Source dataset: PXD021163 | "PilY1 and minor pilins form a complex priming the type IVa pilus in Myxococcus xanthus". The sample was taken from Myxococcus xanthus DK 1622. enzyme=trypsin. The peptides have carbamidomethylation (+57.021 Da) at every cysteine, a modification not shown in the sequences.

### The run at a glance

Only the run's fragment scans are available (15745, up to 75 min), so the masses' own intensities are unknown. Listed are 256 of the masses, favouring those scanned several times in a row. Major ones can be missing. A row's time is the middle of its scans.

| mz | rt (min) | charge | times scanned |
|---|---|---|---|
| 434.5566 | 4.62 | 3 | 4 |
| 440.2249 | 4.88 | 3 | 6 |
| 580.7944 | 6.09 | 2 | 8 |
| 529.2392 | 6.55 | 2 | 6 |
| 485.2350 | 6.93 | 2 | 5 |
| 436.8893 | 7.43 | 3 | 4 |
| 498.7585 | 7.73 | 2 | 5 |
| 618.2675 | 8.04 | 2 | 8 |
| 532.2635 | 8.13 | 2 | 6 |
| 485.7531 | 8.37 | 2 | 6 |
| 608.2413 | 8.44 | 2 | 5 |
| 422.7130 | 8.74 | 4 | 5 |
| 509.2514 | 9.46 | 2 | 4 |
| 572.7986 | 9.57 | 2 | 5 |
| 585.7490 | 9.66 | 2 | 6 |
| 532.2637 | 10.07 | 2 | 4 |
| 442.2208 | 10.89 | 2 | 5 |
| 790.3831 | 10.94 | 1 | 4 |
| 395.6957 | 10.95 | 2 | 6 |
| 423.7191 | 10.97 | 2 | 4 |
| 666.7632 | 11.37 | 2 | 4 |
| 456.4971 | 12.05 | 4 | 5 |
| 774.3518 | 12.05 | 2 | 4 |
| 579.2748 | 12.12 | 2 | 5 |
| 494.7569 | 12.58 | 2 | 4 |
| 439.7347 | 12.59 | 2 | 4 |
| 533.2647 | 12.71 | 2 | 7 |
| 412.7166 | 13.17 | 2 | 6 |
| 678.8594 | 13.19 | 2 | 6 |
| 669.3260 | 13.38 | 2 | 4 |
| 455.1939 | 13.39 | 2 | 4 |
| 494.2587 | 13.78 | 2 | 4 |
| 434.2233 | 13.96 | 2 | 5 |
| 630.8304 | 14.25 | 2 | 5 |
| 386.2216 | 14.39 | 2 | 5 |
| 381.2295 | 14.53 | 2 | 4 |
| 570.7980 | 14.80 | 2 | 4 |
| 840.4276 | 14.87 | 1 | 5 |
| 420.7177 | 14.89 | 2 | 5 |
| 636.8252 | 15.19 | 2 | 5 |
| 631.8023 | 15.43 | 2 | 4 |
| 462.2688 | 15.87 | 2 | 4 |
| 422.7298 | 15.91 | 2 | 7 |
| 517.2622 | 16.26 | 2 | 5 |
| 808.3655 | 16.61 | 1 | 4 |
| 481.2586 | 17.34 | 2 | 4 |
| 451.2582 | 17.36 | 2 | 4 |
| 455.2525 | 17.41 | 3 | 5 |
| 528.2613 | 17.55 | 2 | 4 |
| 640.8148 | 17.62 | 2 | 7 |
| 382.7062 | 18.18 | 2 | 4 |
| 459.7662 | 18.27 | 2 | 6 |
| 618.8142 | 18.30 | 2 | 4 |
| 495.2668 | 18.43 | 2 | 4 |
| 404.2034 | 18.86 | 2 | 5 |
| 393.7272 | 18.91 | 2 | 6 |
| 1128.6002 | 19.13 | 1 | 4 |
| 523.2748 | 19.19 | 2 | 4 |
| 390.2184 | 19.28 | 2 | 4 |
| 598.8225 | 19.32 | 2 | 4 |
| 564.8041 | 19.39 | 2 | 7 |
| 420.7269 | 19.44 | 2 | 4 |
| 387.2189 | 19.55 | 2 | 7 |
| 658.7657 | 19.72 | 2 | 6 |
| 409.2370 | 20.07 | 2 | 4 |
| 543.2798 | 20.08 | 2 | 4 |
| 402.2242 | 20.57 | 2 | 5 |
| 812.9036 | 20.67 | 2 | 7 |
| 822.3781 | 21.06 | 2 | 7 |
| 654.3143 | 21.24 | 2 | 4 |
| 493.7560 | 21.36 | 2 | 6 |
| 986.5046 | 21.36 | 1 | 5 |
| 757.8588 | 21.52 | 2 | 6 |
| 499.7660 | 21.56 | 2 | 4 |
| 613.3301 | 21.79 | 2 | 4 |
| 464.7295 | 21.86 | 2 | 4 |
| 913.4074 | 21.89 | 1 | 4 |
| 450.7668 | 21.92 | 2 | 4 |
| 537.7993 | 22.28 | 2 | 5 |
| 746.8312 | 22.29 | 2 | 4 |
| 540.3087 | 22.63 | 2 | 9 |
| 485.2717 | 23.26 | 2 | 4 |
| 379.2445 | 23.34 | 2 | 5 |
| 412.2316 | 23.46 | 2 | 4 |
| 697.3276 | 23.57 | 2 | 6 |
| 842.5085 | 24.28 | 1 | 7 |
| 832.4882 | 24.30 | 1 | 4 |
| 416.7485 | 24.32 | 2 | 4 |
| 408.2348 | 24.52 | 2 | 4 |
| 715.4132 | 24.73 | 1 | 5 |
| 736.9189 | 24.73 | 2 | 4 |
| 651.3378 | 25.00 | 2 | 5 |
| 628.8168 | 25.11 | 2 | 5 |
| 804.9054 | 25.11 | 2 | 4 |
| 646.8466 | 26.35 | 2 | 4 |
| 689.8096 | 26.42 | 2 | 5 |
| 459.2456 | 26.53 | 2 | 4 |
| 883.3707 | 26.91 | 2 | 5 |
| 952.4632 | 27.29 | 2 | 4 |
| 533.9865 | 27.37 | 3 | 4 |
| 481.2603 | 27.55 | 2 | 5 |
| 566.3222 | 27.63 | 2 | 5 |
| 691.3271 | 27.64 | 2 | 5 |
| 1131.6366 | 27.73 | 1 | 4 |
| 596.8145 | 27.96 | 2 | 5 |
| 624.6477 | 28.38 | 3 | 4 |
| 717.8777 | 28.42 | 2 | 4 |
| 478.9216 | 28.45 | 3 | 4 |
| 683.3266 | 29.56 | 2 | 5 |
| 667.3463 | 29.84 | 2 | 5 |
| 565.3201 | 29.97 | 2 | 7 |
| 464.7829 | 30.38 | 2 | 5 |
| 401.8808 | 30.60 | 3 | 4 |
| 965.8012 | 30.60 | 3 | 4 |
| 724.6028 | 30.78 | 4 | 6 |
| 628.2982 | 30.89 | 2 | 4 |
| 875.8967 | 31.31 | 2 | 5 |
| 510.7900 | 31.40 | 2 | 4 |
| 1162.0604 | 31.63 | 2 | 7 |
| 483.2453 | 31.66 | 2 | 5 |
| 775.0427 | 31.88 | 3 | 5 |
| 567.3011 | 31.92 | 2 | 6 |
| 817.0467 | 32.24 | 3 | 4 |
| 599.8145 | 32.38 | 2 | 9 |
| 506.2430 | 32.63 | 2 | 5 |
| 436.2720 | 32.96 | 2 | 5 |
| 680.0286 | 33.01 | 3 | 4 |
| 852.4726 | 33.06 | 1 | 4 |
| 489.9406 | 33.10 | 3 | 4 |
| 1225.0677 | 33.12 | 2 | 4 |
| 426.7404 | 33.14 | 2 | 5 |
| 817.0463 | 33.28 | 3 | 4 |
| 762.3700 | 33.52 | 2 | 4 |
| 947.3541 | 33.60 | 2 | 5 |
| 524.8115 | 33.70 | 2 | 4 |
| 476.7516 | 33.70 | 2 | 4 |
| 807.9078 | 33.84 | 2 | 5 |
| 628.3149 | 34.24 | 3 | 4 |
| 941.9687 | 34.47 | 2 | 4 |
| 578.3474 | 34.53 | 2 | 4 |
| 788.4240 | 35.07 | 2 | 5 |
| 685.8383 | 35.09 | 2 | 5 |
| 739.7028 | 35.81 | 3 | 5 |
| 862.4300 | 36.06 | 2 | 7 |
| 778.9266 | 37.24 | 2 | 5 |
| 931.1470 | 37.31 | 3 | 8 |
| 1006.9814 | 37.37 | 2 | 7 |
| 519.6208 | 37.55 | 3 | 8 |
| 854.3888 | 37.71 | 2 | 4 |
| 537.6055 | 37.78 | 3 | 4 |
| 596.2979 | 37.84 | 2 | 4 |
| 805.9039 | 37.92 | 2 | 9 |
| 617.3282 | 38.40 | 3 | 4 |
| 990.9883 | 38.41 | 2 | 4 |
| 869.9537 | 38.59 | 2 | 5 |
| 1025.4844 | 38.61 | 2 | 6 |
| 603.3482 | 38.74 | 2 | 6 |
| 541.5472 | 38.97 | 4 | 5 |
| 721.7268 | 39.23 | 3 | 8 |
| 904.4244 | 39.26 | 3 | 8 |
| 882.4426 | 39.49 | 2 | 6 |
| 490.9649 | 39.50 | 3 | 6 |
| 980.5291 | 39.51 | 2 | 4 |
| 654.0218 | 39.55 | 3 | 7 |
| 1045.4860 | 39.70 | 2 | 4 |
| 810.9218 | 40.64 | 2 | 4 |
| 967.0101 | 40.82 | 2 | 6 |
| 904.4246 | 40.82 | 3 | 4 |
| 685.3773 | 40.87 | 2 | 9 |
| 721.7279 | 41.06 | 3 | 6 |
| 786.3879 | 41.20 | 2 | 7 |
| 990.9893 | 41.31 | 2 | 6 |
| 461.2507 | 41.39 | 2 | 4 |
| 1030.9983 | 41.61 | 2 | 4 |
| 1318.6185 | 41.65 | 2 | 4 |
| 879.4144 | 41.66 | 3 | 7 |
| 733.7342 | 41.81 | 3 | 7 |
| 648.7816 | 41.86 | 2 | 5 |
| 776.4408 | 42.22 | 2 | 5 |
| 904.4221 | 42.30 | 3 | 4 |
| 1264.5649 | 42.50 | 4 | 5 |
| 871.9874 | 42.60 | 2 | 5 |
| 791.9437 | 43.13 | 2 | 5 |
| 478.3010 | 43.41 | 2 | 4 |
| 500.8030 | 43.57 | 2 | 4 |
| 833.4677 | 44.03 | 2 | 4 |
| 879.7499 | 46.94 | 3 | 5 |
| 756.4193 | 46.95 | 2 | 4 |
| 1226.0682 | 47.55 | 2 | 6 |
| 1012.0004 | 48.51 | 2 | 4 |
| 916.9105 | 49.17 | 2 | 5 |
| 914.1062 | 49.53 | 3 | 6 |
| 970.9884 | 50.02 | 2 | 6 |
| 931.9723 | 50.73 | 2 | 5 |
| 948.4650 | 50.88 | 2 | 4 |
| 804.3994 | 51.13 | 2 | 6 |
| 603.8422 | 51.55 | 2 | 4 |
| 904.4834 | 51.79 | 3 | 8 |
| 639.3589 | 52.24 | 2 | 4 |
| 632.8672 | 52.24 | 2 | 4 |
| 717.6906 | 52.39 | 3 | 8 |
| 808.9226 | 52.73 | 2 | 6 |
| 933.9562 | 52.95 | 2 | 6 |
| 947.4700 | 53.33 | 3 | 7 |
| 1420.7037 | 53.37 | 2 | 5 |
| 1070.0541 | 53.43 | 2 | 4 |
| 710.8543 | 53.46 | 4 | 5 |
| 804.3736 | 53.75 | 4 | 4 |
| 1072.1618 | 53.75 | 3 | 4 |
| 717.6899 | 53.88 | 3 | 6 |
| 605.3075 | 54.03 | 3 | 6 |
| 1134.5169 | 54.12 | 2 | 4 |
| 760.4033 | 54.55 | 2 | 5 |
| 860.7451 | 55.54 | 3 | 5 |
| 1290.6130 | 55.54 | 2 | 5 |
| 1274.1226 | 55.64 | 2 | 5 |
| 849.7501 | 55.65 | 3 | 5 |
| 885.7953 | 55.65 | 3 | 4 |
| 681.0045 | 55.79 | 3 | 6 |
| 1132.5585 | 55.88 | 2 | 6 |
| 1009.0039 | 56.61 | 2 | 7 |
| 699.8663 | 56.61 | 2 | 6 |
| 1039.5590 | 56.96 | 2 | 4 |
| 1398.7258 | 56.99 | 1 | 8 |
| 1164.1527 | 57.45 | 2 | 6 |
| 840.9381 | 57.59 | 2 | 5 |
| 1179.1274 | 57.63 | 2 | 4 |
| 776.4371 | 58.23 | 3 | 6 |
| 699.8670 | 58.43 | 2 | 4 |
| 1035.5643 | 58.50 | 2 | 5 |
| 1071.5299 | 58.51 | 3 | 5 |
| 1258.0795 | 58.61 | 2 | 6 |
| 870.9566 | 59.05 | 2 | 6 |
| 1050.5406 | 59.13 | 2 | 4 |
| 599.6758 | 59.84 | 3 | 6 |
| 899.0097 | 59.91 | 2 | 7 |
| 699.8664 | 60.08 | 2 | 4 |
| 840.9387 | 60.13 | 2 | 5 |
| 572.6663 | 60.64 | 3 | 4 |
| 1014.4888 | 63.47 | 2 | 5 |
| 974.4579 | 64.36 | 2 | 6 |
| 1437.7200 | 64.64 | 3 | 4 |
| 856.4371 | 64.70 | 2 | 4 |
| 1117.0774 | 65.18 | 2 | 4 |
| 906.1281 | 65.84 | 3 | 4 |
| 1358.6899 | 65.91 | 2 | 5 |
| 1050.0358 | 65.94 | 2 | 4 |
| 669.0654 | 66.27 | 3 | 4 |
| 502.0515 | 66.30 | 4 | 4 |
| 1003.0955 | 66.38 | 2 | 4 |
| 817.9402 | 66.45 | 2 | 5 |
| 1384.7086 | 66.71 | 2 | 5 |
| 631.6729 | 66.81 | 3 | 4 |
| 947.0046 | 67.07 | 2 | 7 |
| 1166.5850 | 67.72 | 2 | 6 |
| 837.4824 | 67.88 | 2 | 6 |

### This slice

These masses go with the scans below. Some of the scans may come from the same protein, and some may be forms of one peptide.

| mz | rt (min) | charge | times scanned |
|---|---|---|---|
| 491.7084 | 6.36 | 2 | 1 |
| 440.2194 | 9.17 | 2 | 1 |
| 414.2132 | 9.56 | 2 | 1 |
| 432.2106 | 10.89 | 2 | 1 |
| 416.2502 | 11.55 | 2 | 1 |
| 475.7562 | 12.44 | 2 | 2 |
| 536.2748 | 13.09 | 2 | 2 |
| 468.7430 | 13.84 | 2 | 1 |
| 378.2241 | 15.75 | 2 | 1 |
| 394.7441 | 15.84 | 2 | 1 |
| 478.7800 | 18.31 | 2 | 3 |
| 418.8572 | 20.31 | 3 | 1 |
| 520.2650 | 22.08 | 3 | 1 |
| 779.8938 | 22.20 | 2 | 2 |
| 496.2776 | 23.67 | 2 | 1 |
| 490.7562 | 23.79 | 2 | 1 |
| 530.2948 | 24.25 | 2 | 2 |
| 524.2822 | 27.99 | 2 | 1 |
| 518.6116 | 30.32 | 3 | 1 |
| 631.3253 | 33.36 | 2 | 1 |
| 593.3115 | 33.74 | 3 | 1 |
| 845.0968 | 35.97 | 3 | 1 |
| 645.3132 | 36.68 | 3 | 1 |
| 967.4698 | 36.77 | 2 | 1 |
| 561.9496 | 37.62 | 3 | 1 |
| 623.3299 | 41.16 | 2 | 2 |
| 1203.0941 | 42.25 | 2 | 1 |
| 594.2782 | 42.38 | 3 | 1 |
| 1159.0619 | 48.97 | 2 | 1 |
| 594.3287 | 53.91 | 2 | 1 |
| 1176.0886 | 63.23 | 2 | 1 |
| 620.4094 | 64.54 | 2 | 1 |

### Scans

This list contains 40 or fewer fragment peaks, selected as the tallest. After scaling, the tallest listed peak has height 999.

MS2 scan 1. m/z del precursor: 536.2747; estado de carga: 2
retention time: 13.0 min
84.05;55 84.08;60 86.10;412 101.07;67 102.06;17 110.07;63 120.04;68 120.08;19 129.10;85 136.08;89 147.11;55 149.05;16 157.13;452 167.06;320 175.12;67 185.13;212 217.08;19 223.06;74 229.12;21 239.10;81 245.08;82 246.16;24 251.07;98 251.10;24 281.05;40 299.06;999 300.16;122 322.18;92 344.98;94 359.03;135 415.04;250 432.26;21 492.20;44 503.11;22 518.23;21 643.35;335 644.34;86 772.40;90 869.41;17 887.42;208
Rank 1: ALDEPNSVAR
How sure: almost certain, 99%
Close rivals: nothing close
Source protein: PBS lyase HEAT-like repeat protein (MXAN_3838, Q1D5Q3)
Peak labels: 84.05 (imm(E-18)) | 86.10 (imm(L/I)) | 102.06 (imm(E)) | 157.13 (a2) | 175.12 (y1) | 185.13 (b2) | 217.08 (DE-28 internal) | 229.12 (LD internal) | 245.08 (DE internal) | 246.16 (y2) | 300.16 (b3) | 322.18 (y6^2) | 432.26 (y4) | 643.35 (y6) | 772.40 (y7) | 869.41 (y8-18) | 887.42 (y8)

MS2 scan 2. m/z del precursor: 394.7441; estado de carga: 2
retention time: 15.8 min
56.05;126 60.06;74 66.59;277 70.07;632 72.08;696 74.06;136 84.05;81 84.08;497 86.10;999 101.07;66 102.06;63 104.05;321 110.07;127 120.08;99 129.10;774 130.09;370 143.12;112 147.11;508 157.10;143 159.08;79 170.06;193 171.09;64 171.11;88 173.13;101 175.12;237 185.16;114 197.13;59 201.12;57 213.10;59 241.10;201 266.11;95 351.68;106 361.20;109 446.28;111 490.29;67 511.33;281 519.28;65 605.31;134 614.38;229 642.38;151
Rank 1: RIALGMK
How sure: more likely than not, 75%
Close rivals: none of these (less likely, 25%)
Source protein: Small ribosomal subunit protein bS1 (rpsA, Q1D5U8), if the peptide is right
Peak labels: 84.08 (imm(K-17)) | 86.10 (imm(L/I)) | 104.05 (imm(M)) | 129.10 (y1-18) | 130.09 (y1-17) | 147.11 (y1) | 511.33 (b5) | 614.38 (a6) | 642.38 (b6)

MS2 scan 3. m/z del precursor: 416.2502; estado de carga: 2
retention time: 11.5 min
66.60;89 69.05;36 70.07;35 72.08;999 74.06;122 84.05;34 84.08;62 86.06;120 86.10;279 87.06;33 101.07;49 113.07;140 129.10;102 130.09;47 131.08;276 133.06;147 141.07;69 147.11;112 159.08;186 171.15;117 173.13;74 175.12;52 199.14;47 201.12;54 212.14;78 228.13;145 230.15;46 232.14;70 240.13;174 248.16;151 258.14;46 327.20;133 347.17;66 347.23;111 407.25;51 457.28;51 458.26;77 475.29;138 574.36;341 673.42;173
Rank 1: GTVVQVTK
How sure: almost certain, 99%
Close rivals: nothing close
Source protein: Small ribosomal subunit protein bS1 (rpsA, Q1D5U8)
Peak labels: 72.08 (imm(V)) | 74.06 (imm(T)) | 84.05 (imm(Q-17)) | 84.08 (imm(K-17)) | 101.07 (imm(Q)) | 129.10 (y1-18) | 130.09 (y1-17) | 131.08 (a2) | 141.07 (b2-18) | 147.11 (y1) | 159.08 (b2) | 171.15 (VV-28 internal) | 173.13 (TV-28 internal) | 199.14 (VV internal) | 201.12 (TV internal) | 228.13 (VQ internal) | 230.15 (a3) | 240.13 (b3-18) | 248.16 (y2) | 258.14 (b3) | 327.20 (VVQ internal) | 347.23 (y3) | 407.25 (prec-18^2) | 457.28 (y4-18) | 458.26 (y4-17) | 475.29 (y4) | 574.36 (y5) | 673.42 (y6)

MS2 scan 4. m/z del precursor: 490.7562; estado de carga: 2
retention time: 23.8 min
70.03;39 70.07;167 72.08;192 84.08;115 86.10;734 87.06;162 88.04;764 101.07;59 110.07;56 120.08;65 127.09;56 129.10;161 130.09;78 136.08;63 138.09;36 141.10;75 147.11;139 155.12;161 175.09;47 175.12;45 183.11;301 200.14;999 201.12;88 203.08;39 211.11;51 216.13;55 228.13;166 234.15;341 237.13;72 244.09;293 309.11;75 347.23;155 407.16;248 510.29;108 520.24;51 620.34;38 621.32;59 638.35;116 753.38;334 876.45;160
Rank 1: NLDQYISK
How sure: almost certain, 99%
Close rivals: nothing close
Source protein: Small ribosomal subunit protein bS1 (rpsA, Q1D5U8)
Peak labels: 84.08 (imm(K-17)) | 86.10 (imm(L/I)) | 87.06 (a1) | 88.04 (imm(D)) | 101.07 (imm(Q)) | 129.10 (y1-18) | 130.09 (y1-17) | 136.08 (imm(Y)) | 147.11 (y1) | 183.11 (IS-18 internal) | 200.14 (a2) | 201.12 (IS internal) | 211.11 (b2-17) | 216.13 (y2-18) | 228.13 (b2) | 234.15 (y2) | 244.09 (DQ internal) | 347.23 (y3) | 407.16 (DQY internal) | 510.29 (y4) | 520.24 (LDQY internal) | 620.34 (y5-18) | 621.32 (y5-17) | 638.35 (y5) | 753.38 (y6)

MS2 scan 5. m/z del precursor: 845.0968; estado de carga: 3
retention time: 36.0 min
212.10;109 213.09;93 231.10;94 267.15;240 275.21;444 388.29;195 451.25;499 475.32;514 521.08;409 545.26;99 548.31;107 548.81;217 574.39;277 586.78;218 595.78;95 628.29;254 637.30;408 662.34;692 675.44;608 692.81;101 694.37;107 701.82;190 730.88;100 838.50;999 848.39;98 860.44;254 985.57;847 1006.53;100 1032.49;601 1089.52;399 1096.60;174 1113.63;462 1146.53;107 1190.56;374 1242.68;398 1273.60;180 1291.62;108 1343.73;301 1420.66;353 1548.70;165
Rank 1: FFRPNPTGDGTTEQFYTVSIKK
How sure: almost certain, 99%
Close rivals: nothing close
Source protein: Protein ImpD (MXAN_4809, Q1D303)
Peak labels: 212.10 (PN internal) | 213.09 (TE-18 internal) | 231.10 (TE internal) | 267.15 (a2) | 275.21 (y2) | 388.29 (y3) | 451.25 (b3) | 475.32 (y4) | 545.26 (b10^2) | 548.31 (y9-18^2) | 548.81 (y9-17^2) | 574.39 (y5) | 586.78 (b11-18^2) | 595.78 (b11^2) | 637.30 (b12-18^2) | 662.34 (b5) | 675.44 (y6) | 701.82 (b13-18^2) | 838.50 (y7) | 848.39 (b15^2) | 860.44 (b7) | 985.57 (y8) | 1032.49 (b9) | 1089.52 (b10) | 1096.60 (y9-17) | 1113.63 (y9) | 1190.56 (b11) | 1242.68 (y10) | 1273.60 (b12-18) | 1291.62 (b12) | 1343.73 (y11) | 1420.66 (b13) | 1548.70 (b14)

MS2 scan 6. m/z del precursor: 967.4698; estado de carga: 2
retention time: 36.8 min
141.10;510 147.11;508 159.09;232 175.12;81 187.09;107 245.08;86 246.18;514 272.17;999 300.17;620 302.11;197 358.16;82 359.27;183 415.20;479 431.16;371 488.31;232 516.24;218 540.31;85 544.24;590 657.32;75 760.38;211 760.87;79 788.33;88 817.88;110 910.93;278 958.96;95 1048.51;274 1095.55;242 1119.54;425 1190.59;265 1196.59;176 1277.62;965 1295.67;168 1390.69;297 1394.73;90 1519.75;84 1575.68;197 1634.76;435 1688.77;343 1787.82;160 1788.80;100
Rank 1: IWDEISAACERDEIVK
How sure: almost certain, 99%
Close rivals: nothing close
Source protein: Small ribosomal subunit protein bS1 (rpsA, Q1D5U8)
Peak labels: 147.11 (y1) | 159.09 (imm(W)) | 245.08 (DE internal) | 246.18 (y2) | 272.17 (a2) | 300.17 (b2) | 302.11 (WD internal) | 358.16 (DEI internal) | 359.27 (y3) | 415.20 (b3) | 431.16 (WDE internal) | 488.31 (y4) | 516.24 (y8-17^2) | 544.24 (b4) | 657.32 (b5) | 760.38 (y13^2) | 788.33 (b13^2) | 817.88 (y14^2) | 910.93 (y15^2) | 958.96 (prec-17^2) | 1048.51 (y8) | 1119.54 (y9) | 1190.59 (y10) | 1277.62 (y11) | 1390.69 (y12) | 1519.75 (y13) | 1575.68 (b13) | 1634.76 (y14) | 1688.77 (b14) | 1787.82 (b15)
Probably co-isolated: ALGAQVVVTPTNVPAEDPR (2+, m/z 967.52): 175.12 (y1) | 540.31 (b6) | 1095.55 (y10) | 1196.59 (y11) | 1394.73 (y13)

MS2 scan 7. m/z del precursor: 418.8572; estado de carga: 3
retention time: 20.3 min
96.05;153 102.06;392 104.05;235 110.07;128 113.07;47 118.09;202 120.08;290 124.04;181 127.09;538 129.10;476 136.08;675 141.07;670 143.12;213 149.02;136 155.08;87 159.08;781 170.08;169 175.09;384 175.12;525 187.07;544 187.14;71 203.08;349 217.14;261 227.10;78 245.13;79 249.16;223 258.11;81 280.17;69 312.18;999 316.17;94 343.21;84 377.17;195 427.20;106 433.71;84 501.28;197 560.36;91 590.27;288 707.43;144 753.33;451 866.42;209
Rank 1: GEAMLYYDHR
How sure: almost certain, 99%
Close rivals: nothing close
Source protein: Uncharacterized protein (MXAN_0266, Q1DFM6)
Peak labels: 102.06 (imm(E)) | 104.05 (imm(M)) | 110.07 (imm(H)) | 136.08 (imm(Y)) | 159.08 (a2) | 175.09 (AM-28 internal) | 175.12 (y1) | 187.07 (b2) | 203.08 (AM internal) | 217.14 (ML-28 internal) | 245.13 (ML internal) | 258.11 (b3) | 312.18 (y2) | 316.17 (AML internal) | 377.17 (y5^2) | 427.20 (y3) | 433.71 (y6^2) | 590.27 (y4) | 753.33 (y5) | 866.42 (y6)

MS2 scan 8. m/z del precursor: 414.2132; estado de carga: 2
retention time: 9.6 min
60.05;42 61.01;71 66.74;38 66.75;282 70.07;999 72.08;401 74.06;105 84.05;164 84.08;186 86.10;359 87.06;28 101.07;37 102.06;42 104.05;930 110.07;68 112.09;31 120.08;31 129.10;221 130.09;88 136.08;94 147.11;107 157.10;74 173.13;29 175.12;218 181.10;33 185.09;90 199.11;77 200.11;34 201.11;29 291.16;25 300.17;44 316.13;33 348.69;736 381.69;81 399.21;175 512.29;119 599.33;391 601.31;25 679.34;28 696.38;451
Rank 1: MPSLHSR
How sure: almost certain, 98%
Close rivals: nothing close
Source protein: Lipoprotein (MXAN_2525, Q1D9C9)
Peak labels: 60.05 (imm(S)) | 70.07 (imm(P)) | 86.10 (imm(L/I)) | 104.05 (imm(M)) | 110.07 (imm(H)) | 112.09 (imm(R-17)) | 157.10 (PS-28 internal) | 175.12 (y1) | 185.09 (PS internal) | 201.11 (a2) | 291.16 (y5-18^2) | 300.17 (y5^2) | 316.13 (b3) | 348.69 (y6^2) | 399.21 (y3) | 512.29 (y4) | 599.33 (y5) | 696.38 (y6)

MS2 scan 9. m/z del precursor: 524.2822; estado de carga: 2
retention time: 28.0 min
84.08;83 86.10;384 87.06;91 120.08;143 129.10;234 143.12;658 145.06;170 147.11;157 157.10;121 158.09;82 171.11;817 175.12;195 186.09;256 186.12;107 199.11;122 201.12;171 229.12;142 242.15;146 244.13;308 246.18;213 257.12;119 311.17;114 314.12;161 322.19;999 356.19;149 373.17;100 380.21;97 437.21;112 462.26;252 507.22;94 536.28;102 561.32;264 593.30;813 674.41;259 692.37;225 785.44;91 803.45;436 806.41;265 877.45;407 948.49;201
Rank 1: VAANVGVDFR
How sure: almost certain, 99%
Close rivals: nothing close
Source protein: OmpA domain protein (MXAN_5598, Q1D0T6)
Peak labels: 87.06 (imm(N)) | 120.08 (imm(F)) | 129.10 (VG-28 internal) | 143.12 (a2) | 157.10 (VG internal) | 158.09 (y1-17) | 171.11 (b2) | 175.12 (y1) | 186.09 (AN internal) | 242.15 (b3) | 257.12 (AAN internal) | 322.19 (y2) | 356.19 (b4) | 437.21 (y3) | 536.28 (y4) | 593.30 (y5) | 692.37 (y6) | 806.41 (y7) | 877.45 (y8) | 948.49 (y9)

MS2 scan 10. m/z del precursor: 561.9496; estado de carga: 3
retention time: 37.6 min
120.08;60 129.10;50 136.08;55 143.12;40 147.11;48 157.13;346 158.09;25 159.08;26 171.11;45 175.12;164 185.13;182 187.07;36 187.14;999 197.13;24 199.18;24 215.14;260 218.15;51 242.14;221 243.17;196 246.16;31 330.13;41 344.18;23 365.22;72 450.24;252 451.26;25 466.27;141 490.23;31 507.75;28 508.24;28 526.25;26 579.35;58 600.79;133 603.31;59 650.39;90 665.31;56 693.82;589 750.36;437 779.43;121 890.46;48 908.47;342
Rank 1: ALIGEGEDYREYLR
How sure: almost certain, 99%
Close rivals: nothing close
Source protein: Small ribosomal subunit protein bS1 (rpsA, Q1D5U8)
Peak labels: 136.08 (imm(Y)) | 143.12 (IG-28 internal) | 157.13 (a2) | 158.09 (y1-17) | 159.08 (GE-28 internal) | 171.11 (IG internal) | 175.12 (y1) | 185.13 (b2) | 187.07 (GE internal) | 450.24 (y6^2) | 466.27 (b5-18) | 507.75 (y7^2) | 600.79 (y9^2) | 665.31 (y10^2) | 693.82 (y11^2) | 750.36 (y12^2)
Probably co-isolated: TLEEAITFAK (2+, m/z 561.81): 147.11 (y1) | 215.14 (b2) | 218.15 (y2) | 344.18 (b3) | 365.22 (y3) | 579.35 (y5) | 650.39 (y6) | 779.43 (y7) | 908.47 (y8)

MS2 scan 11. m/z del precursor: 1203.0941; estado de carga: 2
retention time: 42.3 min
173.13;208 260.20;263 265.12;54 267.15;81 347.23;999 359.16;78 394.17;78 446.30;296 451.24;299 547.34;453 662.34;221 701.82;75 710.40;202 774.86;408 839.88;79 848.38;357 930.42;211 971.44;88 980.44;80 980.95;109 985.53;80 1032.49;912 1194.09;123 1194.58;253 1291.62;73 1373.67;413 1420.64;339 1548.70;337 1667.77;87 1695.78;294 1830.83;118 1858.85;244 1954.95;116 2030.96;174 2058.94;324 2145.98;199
Against scan 5, this peptide measures about 128.09 Da lighter. Recurring here: that scan's b3, b5, b9, b12, b13, b14 and b15^2. Shifted by that mass: scan 5's y3 to 260.20 (y2 here), y4 to 347.23 (y3 here), y5 to 446.30 (y4 here), y6 to 547.34 (y5 here), y7 to 710.40 (y6 here).
Rank 1: FFRPNPTGDGTTEQFYTVSIK
How sure: almost certain, 99%
Close rivals: nothing close
Source protein: Protein ImpD (MXAN_4809, Q1D303)
Peak labels: 260.20 (y2) | 265.12 (YT internal) | 267.15 (a2) | 347.23 (y3) | 359.16 (TEQ internal) | 446.30 (y4) | 451.24 (b3) | 547.34 (y5) | 662.34 (b5) | 701.82 (b13-18^2) | 710.40 (y6) | 774.86 (b14^2) | 839.88 (b15-17^2) | 848.38 (b15^2) | 971.44 (b17-18^2) | 980.44 (b17^2) | 980.95 (b17^2 13C) | 985.53 (y8) | 1032.49 (b9) | 1194.09 (prec-18^2) | 1194.58 (prec-17^2) | 1291.62 (b12) | 1373.67 (y12) | 1420.64 (b13) | 1548.70 (b14) | 1667.77 (a15) | 1695.78 (b15) | 1830.83 (a16) | 1858.85 (b16) | 1954.95 (y18) | 2030.96 (a18) | 2058.94 (b18) | 2145.98 (b19)

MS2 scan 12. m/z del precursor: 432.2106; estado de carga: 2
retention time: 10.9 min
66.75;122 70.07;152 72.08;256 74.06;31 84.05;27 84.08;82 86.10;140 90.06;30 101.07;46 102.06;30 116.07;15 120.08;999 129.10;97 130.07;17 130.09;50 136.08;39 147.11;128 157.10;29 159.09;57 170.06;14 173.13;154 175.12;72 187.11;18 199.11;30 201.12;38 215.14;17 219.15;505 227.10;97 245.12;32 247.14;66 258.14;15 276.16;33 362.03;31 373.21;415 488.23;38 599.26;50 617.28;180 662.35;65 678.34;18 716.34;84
Rank 1: FVEDPEK
How sure: almost certain, 99%
Close rivals: nothing close
Source protein: Heme exporter protein C (ccmC, Q1D7B8)
Peak labels: 70.07 (imm(P)) | 72.08 (imm(V)) | 84.05 (imm(E-18)) | 84.08 (imm(K-17)) | 102.06 (imm(E)) | 120.08 (imm(F)) | 129.10 (y1-18) | 130.09 (y1-17) | 147.11 (y1) | 199.11 (PE-28 internal) | 219.15 (a2) | 227.10 (PE internal) | 247.14 (b2) | 258.14 (y2-18) | 276.16 (y2) | 373.21 (y3) | 488.23 (y4) | 599.26 (y5-18) | 617.28 (y5) | 716.34 (y6)

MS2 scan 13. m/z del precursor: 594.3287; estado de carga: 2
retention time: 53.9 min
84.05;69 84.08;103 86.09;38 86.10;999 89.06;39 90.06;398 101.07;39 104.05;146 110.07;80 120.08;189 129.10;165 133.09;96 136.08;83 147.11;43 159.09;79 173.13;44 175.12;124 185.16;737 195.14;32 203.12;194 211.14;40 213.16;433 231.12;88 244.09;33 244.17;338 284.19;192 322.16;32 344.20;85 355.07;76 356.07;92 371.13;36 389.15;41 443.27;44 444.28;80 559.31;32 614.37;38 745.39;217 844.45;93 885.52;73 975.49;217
Rank 1: LVMVWDSLPK
How sure: almost certain, 99%
Close rivals: nothing close
Source protein: ABC transporter ATP-binding protein (MXAN_5168, Q1D202)
Peak labels: 84.08 (imm(K-17)) | 86.10 (imm(L/I)) | 104.05 (imm(M)) | 129.10 (y1-18) | 147.11 (y1) | 159.09 (imm(W)) | 185.16 (a2) | 203.12 (VM-28 internal) | 211.14 (LP internal) | 213.16 (b2) | 231.12 (VM internal) | 244.17 (y2) | 344.20 (b3) | 371.13 (WDS-18 internal) | 389.15 (WDS internal) | 443.27 (b4) | 444.28 (y4) | 559.31 (y5) | 745.39 (y6) | 844.45 (y7) | 975.49 (y8)

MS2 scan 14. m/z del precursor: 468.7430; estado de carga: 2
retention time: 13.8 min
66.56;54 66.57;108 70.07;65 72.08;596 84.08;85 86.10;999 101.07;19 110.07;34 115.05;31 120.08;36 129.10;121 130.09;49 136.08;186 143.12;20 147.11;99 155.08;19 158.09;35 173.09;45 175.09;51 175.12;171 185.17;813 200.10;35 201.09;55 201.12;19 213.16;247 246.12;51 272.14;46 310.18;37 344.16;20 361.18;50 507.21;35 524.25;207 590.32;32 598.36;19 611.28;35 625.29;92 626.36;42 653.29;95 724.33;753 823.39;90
Rank 1: LVAEYGER
How sure: almost certain, 99%
Close rivals: nothing close
Source protein: OmpA domain protein (MXAN_5598, Q1D0T6)
Peak labels: 72.08 (imm(V)) | 86.10 (imm(L/I)) | 136.08 (imm(Y)) | 158.09 (y1-17) | 173.09 (AE-28 internal) | 175.12 (y1) | 185.17 (a2) | 201.09 (AE internal) | 213.16 (b2) | 344.16 (y3-17) | 361.18 (y3) | 507.21 (y4-17) | 524.25 (y4) | 653.29 (y5) | 724.33 (y6) | 823.39 (y7)

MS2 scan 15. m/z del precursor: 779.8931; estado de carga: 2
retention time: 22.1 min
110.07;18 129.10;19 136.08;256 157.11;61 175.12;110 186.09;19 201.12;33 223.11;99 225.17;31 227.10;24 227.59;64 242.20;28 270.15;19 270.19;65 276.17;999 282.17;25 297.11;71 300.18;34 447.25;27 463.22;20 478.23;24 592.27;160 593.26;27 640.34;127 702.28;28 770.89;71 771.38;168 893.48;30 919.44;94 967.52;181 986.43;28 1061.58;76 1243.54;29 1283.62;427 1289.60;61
Rank 1: RIPGTDIVDNSDTR
How sure: highly likely, 90%
Close rivals: nothing close
Source protein: Lipoprotein (MXAN_2525, Q1D9C9)
Peak labels: 157.11 (y1-18) | 175.12 (y1) | 242.20 (a2) | 270.19 (b2) | 276.17 (y2) | 478.23 (y4) | 592.27 (y5) | 640.34 (b6) | 770.89 (prec-18^2) | 771.38 (prec-17^2) | 919.44 (y8) | 967.52 (b9) | 1283.62 (b12) | 1289.60 (y12)

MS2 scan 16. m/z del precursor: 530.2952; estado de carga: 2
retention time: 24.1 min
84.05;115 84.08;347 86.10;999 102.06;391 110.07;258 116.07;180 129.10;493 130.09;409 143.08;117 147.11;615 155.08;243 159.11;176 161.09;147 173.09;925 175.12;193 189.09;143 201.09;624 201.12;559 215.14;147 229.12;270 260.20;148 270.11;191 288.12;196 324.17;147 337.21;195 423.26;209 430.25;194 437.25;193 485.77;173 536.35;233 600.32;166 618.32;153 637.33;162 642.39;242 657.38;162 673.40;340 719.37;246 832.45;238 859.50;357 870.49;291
Rank 1: AESVHLYLK
How sure: almost certain, 99%
Close rivals: nothing close
Source protein: Protein ImpD (MXAN_4809, Q1D303)
Peak labels: 84.05 (imm(E-18)) | 84.08 (imm(K-17)) | 86.10 (imm(L/I)) | 102.06 (imm(E)) | 110.07 (imm(H)) | 129.10 (y1-18) | 130.09 (y1-17) | 147.11 (y1) | 173.09 (a2) | 201.09 (b2) | 260.20 (y2) | 270.11 (b3-18) | 288.12 (b3) | 324.17 (SVH internal) | 337.21 (y5^2) | 423.26 (y3) | 430.25 (y7^2) | 437.25 (SVHL internal) | 485.77 (y8-18^2) | 536.35 (y4) | 637.33 (b6) | 673.40 (y5) | 859.50 (y7)

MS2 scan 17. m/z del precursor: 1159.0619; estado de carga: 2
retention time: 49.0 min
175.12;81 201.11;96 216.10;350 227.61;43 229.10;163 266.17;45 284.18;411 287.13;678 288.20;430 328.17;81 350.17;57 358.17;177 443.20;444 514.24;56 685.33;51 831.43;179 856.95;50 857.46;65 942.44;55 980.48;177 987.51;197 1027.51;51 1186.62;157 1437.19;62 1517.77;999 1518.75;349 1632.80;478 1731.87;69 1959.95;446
Rank 1: SQAAPMVDPSFAQGVGSGGIGDLR
How sure: highly likely, 90%
Close rivals: nothing close
Source protein: OmpA domain protein (MXAN_5598, Q1D0T6)
Peak labels: 175.12 (y1) | 201.11 (PM-28 internal) | 216.10 (b2) | 229.10 (PM internal) | 287.13 (b3) | 288.20 (y2) | 328.17 (PMV internal) | 358.17 (b4) | 443.20 (PMVD internal) | 685.33 (b7) | 831.43 (y9) | 980.48 (y20^2) | 987.51 (y11) | 1186.62 (y13) | 1517.77 (y16) | 1632.80 (y17) | 1731.87 (y18) | 1959.95 (y20)

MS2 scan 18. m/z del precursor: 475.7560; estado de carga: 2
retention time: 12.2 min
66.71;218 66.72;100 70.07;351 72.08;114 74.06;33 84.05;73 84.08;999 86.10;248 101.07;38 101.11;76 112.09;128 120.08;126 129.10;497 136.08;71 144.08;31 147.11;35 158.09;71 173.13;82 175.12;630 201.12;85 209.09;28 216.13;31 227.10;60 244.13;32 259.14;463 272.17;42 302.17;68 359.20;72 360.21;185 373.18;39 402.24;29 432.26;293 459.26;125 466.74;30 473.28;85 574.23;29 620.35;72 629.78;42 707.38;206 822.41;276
Rank 1: KDSFAGGIR
How sure: almost certain, 99%
Close rivals: nothing close
Source protein: Uncharacterized protein (MXAN_0266, Q1DFM6)
Peak labels: 84.08 (imm(K-17)) | 86.10 (imm(L/I)) | 101.11 (a1) | 112.09 (imm(R-17)) | 120.08 (imm(F)) | 158.09 (y1-17) | 175.12 (y1) | 216.13 (a2) | 227.10 (b2-17) | 244.13 (b2) | 402.24 (y4) | 473.28 (y5) | 620.35 (y6) | 707.38 (y7) | 822.41 (y8)

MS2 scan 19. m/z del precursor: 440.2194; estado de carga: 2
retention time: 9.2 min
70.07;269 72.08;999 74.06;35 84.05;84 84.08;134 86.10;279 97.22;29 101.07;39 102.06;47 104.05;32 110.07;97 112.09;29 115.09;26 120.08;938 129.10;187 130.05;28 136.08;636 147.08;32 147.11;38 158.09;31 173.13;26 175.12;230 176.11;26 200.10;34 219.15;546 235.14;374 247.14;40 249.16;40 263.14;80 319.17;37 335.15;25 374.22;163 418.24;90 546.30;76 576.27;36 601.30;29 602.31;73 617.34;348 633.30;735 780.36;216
Rank 1: VFGSDAQR
How sure: almost certain, 99%
Close rivals: nothing close
Source protein: Cyclohex-1-ene-1-carbonyl-CoA dehydrogenase (acdA, Q1D5Y1)
Peak labels: 72.08 (imm(V)) | 84.05 (imm(Q-17)) | 101.07 (imm(Q)) | 112.09 (imm(R-17)) | 120.08 (imm(F)) | 158.09 (y1-17) | 175.12 (y1) | 200.10 (AQ internal) | 219.15 (a2) | 247.14 (b2) | 374.22 (y3) | 576.27 (y5) | 633.30 (y6) | 780.36 (y7)
Probably co-isolated: YVAQVGSR (2+, m/z 440.24): 263.14 (b2) | 319.17 (y3) | 418.24 (y4) | 546.30 (y5) | 617.34 (y6)

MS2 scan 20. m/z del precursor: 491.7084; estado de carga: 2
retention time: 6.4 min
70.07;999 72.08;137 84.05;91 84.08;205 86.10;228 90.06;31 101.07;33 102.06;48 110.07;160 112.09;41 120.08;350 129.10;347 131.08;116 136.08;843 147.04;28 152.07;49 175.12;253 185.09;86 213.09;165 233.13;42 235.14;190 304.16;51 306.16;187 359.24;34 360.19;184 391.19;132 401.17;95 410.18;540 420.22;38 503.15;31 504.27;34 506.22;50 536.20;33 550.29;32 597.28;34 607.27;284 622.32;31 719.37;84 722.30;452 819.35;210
Rank 1: YPDTDSER
How sure: almost certain, 99%
Close rivals: nothing close
Source protein: ABC transporter ATP-binding protein (MXAN_5168, Q1D202)
Peak labels: 70.07 (imm(P)) | 84.05 (imm(E-18)) | 102.06 (imm(E)) | 112.09 (imm(R-17)) | 136.08 (imm(Y)) | 175.12 (y1) | 185.09 (PD-28 internal) | 213.09 (PD internal) | 233.13 (a2) | 304.16 (y2) | 391.19 (y3) | 401.17 (y7-18^2) | 410.18 (y7^2) | 506.22 (y4) | 607.27 (y5) | 722.30 (y6) | 819.35 (y7)

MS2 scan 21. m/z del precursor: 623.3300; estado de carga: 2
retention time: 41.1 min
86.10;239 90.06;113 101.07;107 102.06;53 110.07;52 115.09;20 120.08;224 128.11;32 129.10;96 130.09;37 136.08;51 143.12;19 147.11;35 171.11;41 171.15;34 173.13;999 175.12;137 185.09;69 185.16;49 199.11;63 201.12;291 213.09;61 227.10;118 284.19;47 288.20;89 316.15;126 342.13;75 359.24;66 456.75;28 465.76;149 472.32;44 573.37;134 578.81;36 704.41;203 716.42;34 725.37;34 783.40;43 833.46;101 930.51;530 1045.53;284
Rank 1: TVDPEMTLALR
How sure: almost certain, 99%
Close rivals: nothing close
Source protein: Heme exporter protein C (ccmC, Q1D7B8)
Peak labels: 86.10 (imm(L/I)) | 102.06 (imm(E)) | 173.13 (a2) | 175.12 (y1) | 185.09 (DP-28 internal) | 199.11 (PE-28 internal) | 201.12 (b2) | 213.09 (DP internal) | 227.10 (PE internal) | 288.20 (y2) | 316.15 (b3) | 342.13 (DPE internal) | 359.24 (y3) | 456.75 (y8-18^2) | 465.76 (y8^2) | 472.32 (y4) | 573.37 (y5) | 704.41 (y6) | 833.46 (y7) | 930.51 (y8) | 1045.53 (y9)

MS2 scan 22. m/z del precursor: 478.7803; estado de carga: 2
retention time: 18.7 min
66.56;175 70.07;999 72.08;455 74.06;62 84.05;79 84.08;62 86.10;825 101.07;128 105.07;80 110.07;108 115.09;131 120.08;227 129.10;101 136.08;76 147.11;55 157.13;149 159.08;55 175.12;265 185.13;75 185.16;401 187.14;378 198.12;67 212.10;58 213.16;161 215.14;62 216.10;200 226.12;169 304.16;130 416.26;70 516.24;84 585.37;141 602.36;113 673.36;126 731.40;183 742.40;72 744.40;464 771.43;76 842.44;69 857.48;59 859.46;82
Rank 1: VLAGQLAER
How sure: highly likely, 85%
Close rivals: none of these (less likely, 15%)
Source protein: ABC transporter ATP-binding protein (MXAN_5168, Q1D202)
Peak labels: 72.08 (imm(V)) | 84.05 (imm(E-18)) | 86.10 (imm(L/I)) | 101.07 (imm(Q)) | 175.12 (y1) | 185.16 (a2) | 213.16 (b2) | 304.16 (y2) | 673.36 (y6) | 744.40 (y7) | 857.48 (y8)

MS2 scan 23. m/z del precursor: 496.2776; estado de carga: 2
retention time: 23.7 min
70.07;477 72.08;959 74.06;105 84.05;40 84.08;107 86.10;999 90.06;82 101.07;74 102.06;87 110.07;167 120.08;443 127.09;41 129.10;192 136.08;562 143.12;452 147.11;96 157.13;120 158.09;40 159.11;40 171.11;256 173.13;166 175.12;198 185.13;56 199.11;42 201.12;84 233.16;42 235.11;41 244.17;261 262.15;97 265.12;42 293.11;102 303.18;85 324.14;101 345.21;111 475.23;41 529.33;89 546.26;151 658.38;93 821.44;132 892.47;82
Rank 1: VAYEIATPK
How sure: almost certain, 99%
Close rivals: nothing close
Source protein: Na+/H+ ion antiporter (MXAN_3862, Q1D5N1)
Peak labels: 70.07 (imm(P)) | 72.08 (imm(V)) | 74.06 (imm(T)) | 84.05 (imm(E-18)) | 84.08 (imm(K-17)) | 86.10 (imm(L/I)) | 102.06 (imm(E)) | 129.10 (y1-18) | 136.08 (imm(Y)) | 143.12 (a2) | 147.11 (y1) | 157.13 (IA-28 internal) | 171.11 (b2) | 185.13 (IA internal) | 199.11 (TP internal) | 235.11 (AY internal) | 244.17 (y2) | 265.12 (YE-28 internal) | 293.11 (YE internal) | 345.21 (y3) | 529.33 (y5) | 658.38 (y6) | 821.44 (y7) | 892.47 (y8)

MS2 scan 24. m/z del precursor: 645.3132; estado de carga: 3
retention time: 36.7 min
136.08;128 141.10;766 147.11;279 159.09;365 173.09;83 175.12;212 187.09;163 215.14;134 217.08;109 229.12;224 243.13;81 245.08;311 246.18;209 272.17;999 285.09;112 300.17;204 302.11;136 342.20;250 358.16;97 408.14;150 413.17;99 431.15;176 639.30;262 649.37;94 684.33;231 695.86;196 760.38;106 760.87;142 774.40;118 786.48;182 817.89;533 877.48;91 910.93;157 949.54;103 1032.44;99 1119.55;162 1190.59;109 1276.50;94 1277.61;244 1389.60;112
The same neutral mass as scan 6, at another charge and at about the same time. Recurring here: that scan's y1, y2, y9, y10, y11, y13^2, y14^2 and y15^2.
Rank 1: IWDEISAACERDEIVK
How sure: almost certain, 99%
Close rivals: nothing close
Source protein: Small ribosomal subunit protein bS1 (rpsA, Q1D5U8)
Peak labels: 147.11 (y1) | 159.09 (imm(W)) | 215.14 (EI-28 internal) | 217.08 (DE-28 internal) | 243.13 (EI internal) | 245.08 (DE internal) | 246.18 (y2) | 272.17 (a2) | 300.17 (b2) | 302.11 (WD internal) | 342.20 (EIV internal) | 358.16 (DEI internal) | 431.15 (WDE internal) | 639.30 (y11^2) | 695.86 (y12^2) | 760.38 (y13^2) | 760.87 (y13^2 13C) | 817.89 (y14^2) | 910.93 (y15^2) | 1119.55 (y9) | 1190.59 (y10) | 1277.61 (y11)

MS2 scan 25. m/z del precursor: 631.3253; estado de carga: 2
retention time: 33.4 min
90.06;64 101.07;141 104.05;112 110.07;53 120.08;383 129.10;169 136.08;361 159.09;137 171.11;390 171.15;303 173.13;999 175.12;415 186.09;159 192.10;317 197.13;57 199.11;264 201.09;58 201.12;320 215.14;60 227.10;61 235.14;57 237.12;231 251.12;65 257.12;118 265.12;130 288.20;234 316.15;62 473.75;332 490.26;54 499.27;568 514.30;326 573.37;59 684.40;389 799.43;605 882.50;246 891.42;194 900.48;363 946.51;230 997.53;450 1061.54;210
Compared with scan 21, the neutral mass is about 15.99 Da heavier. Recurring here: that scan's b2, b3, y1, y2 and y5. Shifted by that mass, divided by the ion's charge: that scan's y8 to 946.51, y8^2 to 473.75, y9 to 1061.54.
Rank 1: TVDPEM(+15.99)TLALR
How sure: almost certain, 99%
Close rivals: nothing close
Source protein: Heme exporter protein C (ccmC, Q1D7B8)
Peak labels: 104.05 (imm(M)) | 173.13 (a2) | 175.12 (y1) | 201.12 (b2) | 288.20 (y2) | 316.15 (b3) | 473.75 (y8^2) | 573.37 (y5) | 882.50 (y8-64) | 946.51 (y8) | 997.53 (y9-64) | 1061.54 (y9)

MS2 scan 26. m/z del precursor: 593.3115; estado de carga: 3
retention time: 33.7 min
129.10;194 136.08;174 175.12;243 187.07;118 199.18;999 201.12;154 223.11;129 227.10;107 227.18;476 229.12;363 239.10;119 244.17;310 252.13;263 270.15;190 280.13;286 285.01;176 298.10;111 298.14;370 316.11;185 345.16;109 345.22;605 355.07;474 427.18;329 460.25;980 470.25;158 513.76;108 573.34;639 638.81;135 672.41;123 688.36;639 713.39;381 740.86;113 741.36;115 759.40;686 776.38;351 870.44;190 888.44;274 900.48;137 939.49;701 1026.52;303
Rank 1: LLAGFSYSPEPSREPK
How sure: highly likely, 90%
Close rivals: nothing close
Source protein: OmpA domain protein (MXAN_5598, Q1D0T6)
Peak labels: 129.10 (y1-18) | 136.08 (imm(Y)) | 199.18 (a2) | 227.18 (b2) | 244.17 (y2) | 470.25 (y8^2) | 513.76 (y9^2) | 638.81 (y11^2) | 713.39 (y6) | 740.86 (y13^2) | 741.36 (y13^2 13C) | 776.38 (y14^2) | 939.49 (y8) | 1026.52 (y9)

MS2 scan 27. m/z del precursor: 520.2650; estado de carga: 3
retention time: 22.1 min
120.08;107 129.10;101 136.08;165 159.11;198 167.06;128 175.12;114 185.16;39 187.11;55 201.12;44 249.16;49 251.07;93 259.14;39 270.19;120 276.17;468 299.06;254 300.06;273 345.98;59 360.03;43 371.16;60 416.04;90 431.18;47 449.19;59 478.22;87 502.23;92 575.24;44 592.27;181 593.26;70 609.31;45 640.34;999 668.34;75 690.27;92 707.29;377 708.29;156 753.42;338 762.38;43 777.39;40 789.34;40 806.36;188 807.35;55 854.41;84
Same neutral mass as scan 15, at another charge and at about the same time. Shared peaks include that scan's b2, b6, y1, y2, y4 and y5.
Rank 1: RIPGTDIVDNSDTR
How sure: almost certain, 99%
Close rivals: nothing close
Source protein: Lipoprotein (MXAN_2525, Q1D9C9)
Peak labels: 175.12 (y1) | 259.14 (y2-17) | 270.19 (b2) | 276.17 (y2) | 371.16 (PGTD internal) | 478.22 (y4) | 575.24 (y5-17) | 592.27 (y5) | 640.34 (b6) | 690.27 (y6-17) | 707.29 (y6) | 753.42 (b7) | 789.34 (y7-17) | 806.36 (y7)

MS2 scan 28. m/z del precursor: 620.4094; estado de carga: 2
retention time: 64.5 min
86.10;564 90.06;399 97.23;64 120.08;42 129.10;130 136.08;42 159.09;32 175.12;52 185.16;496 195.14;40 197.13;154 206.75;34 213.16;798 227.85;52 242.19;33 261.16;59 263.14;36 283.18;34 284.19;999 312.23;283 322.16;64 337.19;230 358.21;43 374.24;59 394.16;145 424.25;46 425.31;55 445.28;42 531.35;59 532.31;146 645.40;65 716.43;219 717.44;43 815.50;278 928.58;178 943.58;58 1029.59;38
Rank 1: VLVIVALSALGGK
How sure: highly likely, 90%
Close rivals: nothing close
Source protein: Lipoprotein (MXAN_1231, Q1DCY3)
Peak labels: 86.10 (imm(L/I)) | 129.10 (y1-18) | 185.16 (a2) | 213.16 (b2) | 261.16 (y3) | 312.23 (b3) | 374.24 (y4) | 425.31 (b4) | 445.28 (y5) | 532.31 (y6) | 645.40 (y7) | 716.43 (y8) | 815.50 (y9) | 928.58 (y10)

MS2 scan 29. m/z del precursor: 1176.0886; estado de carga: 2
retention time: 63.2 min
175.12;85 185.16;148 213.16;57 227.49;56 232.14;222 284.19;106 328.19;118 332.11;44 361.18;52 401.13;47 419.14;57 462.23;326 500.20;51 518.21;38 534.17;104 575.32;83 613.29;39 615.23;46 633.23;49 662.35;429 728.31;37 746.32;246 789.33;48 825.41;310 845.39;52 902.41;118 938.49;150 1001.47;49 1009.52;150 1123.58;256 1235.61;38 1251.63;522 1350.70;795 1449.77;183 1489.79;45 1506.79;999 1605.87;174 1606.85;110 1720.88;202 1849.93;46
Rank 1: VIDSSEDVGVVQNALYSITEGR
How sure: almost certain, 99%
Close rivals: nothing close
Source protein: Lipoprotein (MXAN_4653, Q1D3F4)
Peak labels: 175.12 (y1) | 185.16 (a2) | 213.16 (b2) | 232.14 (y2) | 328.19 (b3) | 332.11 (SED internal) | 361.18 (y3) | 419.14 (DSSE internal) | 462.23 (y4) | 575.32 (y5) | 662.35 (y6) | 728.31 (b7-18) | 746.32 (b7) | 825.41 (y7) | 845.39 (b8) | 902.41 (b9) | 938.49 (y8) | 1001.47 (b10) | 1009.52 (y9) | 1123.58 (y10) | 1251.63 (y11) | 1350.70 (y12) | 1449.77 (y13) | 1506.79 (y14) | 1605.87 (y15) | 1720.88 (y16) | 1849.93 (y17)

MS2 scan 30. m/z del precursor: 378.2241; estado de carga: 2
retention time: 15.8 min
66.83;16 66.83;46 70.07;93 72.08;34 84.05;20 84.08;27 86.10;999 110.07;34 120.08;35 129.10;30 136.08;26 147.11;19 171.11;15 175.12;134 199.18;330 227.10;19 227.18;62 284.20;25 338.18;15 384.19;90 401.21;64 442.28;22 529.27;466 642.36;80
Rank 1: LLGAPER
How sure: almost certain, 99%
Close rivals: nothing close
Source protein: Uncharacterized protein (MXAN_0266, Q1DFM6)
Peak labels: 70.07 (imm(P)) | 84.05 (imm(E-18)) | 86.10 (imm(L/I)) | 171.11 (LG internal) | 175.12 (y1) | 199.18 (a2) | 227.10 (PE internal) | 227.18 (b2) | 284.20 (b3) | 384.19 (y3-17) | 401.21 (y3) | 529.27 (y5) | 642.36 (y6)

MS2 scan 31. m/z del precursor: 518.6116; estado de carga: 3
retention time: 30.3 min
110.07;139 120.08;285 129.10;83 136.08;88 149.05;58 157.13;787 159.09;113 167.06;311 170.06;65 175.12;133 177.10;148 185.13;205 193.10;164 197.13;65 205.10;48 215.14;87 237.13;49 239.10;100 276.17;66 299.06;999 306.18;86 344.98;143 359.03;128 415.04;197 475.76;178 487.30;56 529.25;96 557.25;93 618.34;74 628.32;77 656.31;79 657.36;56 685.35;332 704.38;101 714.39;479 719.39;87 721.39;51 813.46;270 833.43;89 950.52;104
Rank 1: ALGGFSAHVGGGPGLTR
How sure: almost certain, 99%
Close rivals: nothing close
Source protein: OmpA domain protein (MXAN_5598, Q1D0T6)
Peak labels: 110.07 (imm(H)) | 120.08 (imm(F)) | 157.13 (a2) | 175.12 (y1) | 177.10 (GF-28 internal) | 185.13 (b2) | 197.13 (LT-18 internal) | 205.10 (GF internal) | 215.14 (LT internal) | 237.13 (HV internal) | 276.17 (y2) | 475.76 (y10^2) | 685.35 (y15^2) | 714.39 (y8) | 813.46 (y9) | 950.52 (y10)

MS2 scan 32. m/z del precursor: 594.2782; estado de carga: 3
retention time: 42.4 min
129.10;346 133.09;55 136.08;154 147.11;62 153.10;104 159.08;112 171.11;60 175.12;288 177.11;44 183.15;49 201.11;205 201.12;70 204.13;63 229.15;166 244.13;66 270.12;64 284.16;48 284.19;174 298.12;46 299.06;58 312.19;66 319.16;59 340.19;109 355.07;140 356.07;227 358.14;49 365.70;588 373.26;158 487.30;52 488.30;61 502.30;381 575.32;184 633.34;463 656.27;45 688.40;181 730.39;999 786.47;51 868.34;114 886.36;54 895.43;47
Rank 1: EWDKDETFPMEVVR
How sure: highly likely, 90%
Close rivals: nothing close
Source protein: Cyclohex-1-ene-1-carbonyl-CoA dehydrogenase (acdA, Q1D5Y1)
Peak labels: 175.12 (y1) | 244.13 (DK internal) | 298.12 (b2-18) | 358.14 (PME internal) | 365.70 (y6^2) | 373.26 (y3) | 502.30 (y4) | 633.34 (y5) | 656.27 (b5-18) | 730.39 (y6) | 886.36 (b7-18)

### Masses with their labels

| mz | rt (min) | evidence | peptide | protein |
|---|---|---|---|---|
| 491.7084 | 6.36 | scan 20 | YPDTDSER | ABC transporter ATP-binding protein (Q1D202) |
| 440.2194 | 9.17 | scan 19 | VFGSDAQR | acdA |
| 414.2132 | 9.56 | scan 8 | MPSLHSR | Lipoprotein (Q1D9C9) |
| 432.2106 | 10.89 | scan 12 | FVEDPEK | ccmC |
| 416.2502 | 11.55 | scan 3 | GTVVQVTK | rpsA |
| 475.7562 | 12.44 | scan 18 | KDSFAGGIR | Uncharacterized protein (Q1DFM6) |
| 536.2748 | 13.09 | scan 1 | ALDEPNSVAR | PBS lyase HEAT-like repeat protein (Q1D5Q3) |
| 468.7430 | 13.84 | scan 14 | LVAEYGER | OmpA domain protein (Q1D0T6) |
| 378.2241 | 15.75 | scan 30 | LLGAPER | Uncharacterized protein (Q1DFM6) |
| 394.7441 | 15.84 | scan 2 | RIALGMK (uncertain) | rpsA, if the peptide is right |
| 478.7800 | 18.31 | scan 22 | VLAGQLAER | ABC transporter ATP-binding protein (Q1D202) |
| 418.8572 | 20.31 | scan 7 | GEAMLYYDHR | Uncharacterized protein (Q1DFM6) |
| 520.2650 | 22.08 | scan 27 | RIPGTDIVDNSDTR | Lipoprotein (Q1D9C9) |
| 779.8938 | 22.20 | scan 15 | RIPGTDIVDNSDTR | Lipoprotein (Q1D9C9) |
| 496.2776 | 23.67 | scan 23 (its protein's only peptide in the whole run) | VAYEIATPK | Na+/H+ ion antiporter (Q1D5N1) (rests on one peptide) |
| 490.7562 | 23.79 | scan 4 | NLDQYISK | rpsA |
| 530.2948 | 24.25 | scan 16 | AESVHLYLK | Protein ImpD (Q1D303) |
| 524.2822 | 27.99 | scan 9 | VAANVGVDFR | OmpA domain protein (Q1D0T6) |
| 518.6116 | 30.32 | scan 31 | ALGGFSAHVGGGPGLTR | OmpA domain protein (Q1D0T6) |
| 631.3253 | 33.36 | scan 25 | TVDPEM(+15.99)TLALR | ccmC |
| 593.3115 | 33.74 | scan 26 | LLAGFSYSPEPSREPK | OmpA domain protein (Q1D0T6) |
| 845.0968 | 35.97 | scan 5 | FFRPNPTGDGTTEQFYTVSIKK | Protein ImpD (Q1D303) |
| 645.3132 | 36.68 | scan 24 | IWDEISAACERDEIVK | rpsA |
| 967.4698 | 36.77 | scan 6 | IWDEISAACERDEIVK | rpsA |
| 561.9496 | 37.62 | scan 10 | ALIGEGEDYREYLR | rpsA |
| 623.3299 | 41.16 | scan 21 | TVDPEMTLALR | ccmC |
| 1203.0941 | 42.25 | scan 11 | FFRPNPTGDGTTEQFYTVSIK | Protein ImpD (Q1D303) |
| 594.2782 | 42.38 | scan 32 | EWDKDETFPMEVVR | acdA |
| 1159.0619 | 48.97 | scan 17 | SQAAPMVDPSFAQGVGSGGIGDLR | OmpA domain protein (Q1D0T6) |
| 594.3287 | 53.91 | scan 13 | LVMVWDSLPK | ABC transporter ATP-binding protein (Q1D202) |
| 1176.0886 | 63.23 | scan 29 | VIDSSEDVGVVQNALYSITEGR | Lipoprotein (Q1D3F4) |
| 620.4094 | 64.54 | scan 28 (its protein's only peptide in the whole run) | VLVIVALSALGGK | Lipoprotein (Q1DCY3) (rests on one peptide) |

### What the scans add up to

- Scans 3, 4, 6, 10 and 24: 4 peptides of Small ribosomal subunit protein bS1 (rpsA, Q1D5U8). These scans cover residues 43-50, 111-126, 159-166 and 537-550 of its 570 residues. Scan 2 may belong here too.
- Scans 5, 11 and 16: 3 peptides of Protein ImpD (MXAN_4809, Q1D303). These scans cover residues 2-10 and 89-110 of its 163 residues.
- Scans 7, 18 and 30: 3 peptides of Uncharacterized protein (MXAN_0266, Q1DFM6). These scans cover residues 242-248 and 345-363 of its 411 residues.
- Scans 8, 15 and 27: 2 peptides of Lipoprotein (MXAN_2525, Q1D9C9). These scans cover residues 21-34 and 124-130 of its 155 residues.
- Scans 9, 14, 17, 26 and 31: 5 peptides of OmpA domain protein (MXAN_5598, Q1D0T6). These scans cover residues 2233-2256, 2299-2306, 2309-2318, 2381-2397 and 2406-2421 of its 2699 residues.
- Scans 12, 21 and 25: 2 peptides of Heme exporter protein C (ccmC, Q1D7B8). These scans cover residues 132-138 and 176-186 of its 237 residues.
- Scans 13, 20 and 22: 3 peptides of ABC transporter ATP-binding protein (MXAN_5168, Q1D202). These scans cover residues 59-68 and 236-252 of its 807 residues.
- Scans 19 and 32: 2 peptides of Cyclohex-1-ene-1-carbonyl-CoA dehydrogenase (acdA, Q1D5Y1). These scans cover residues 30-43 and 100-107 of its 381 residues.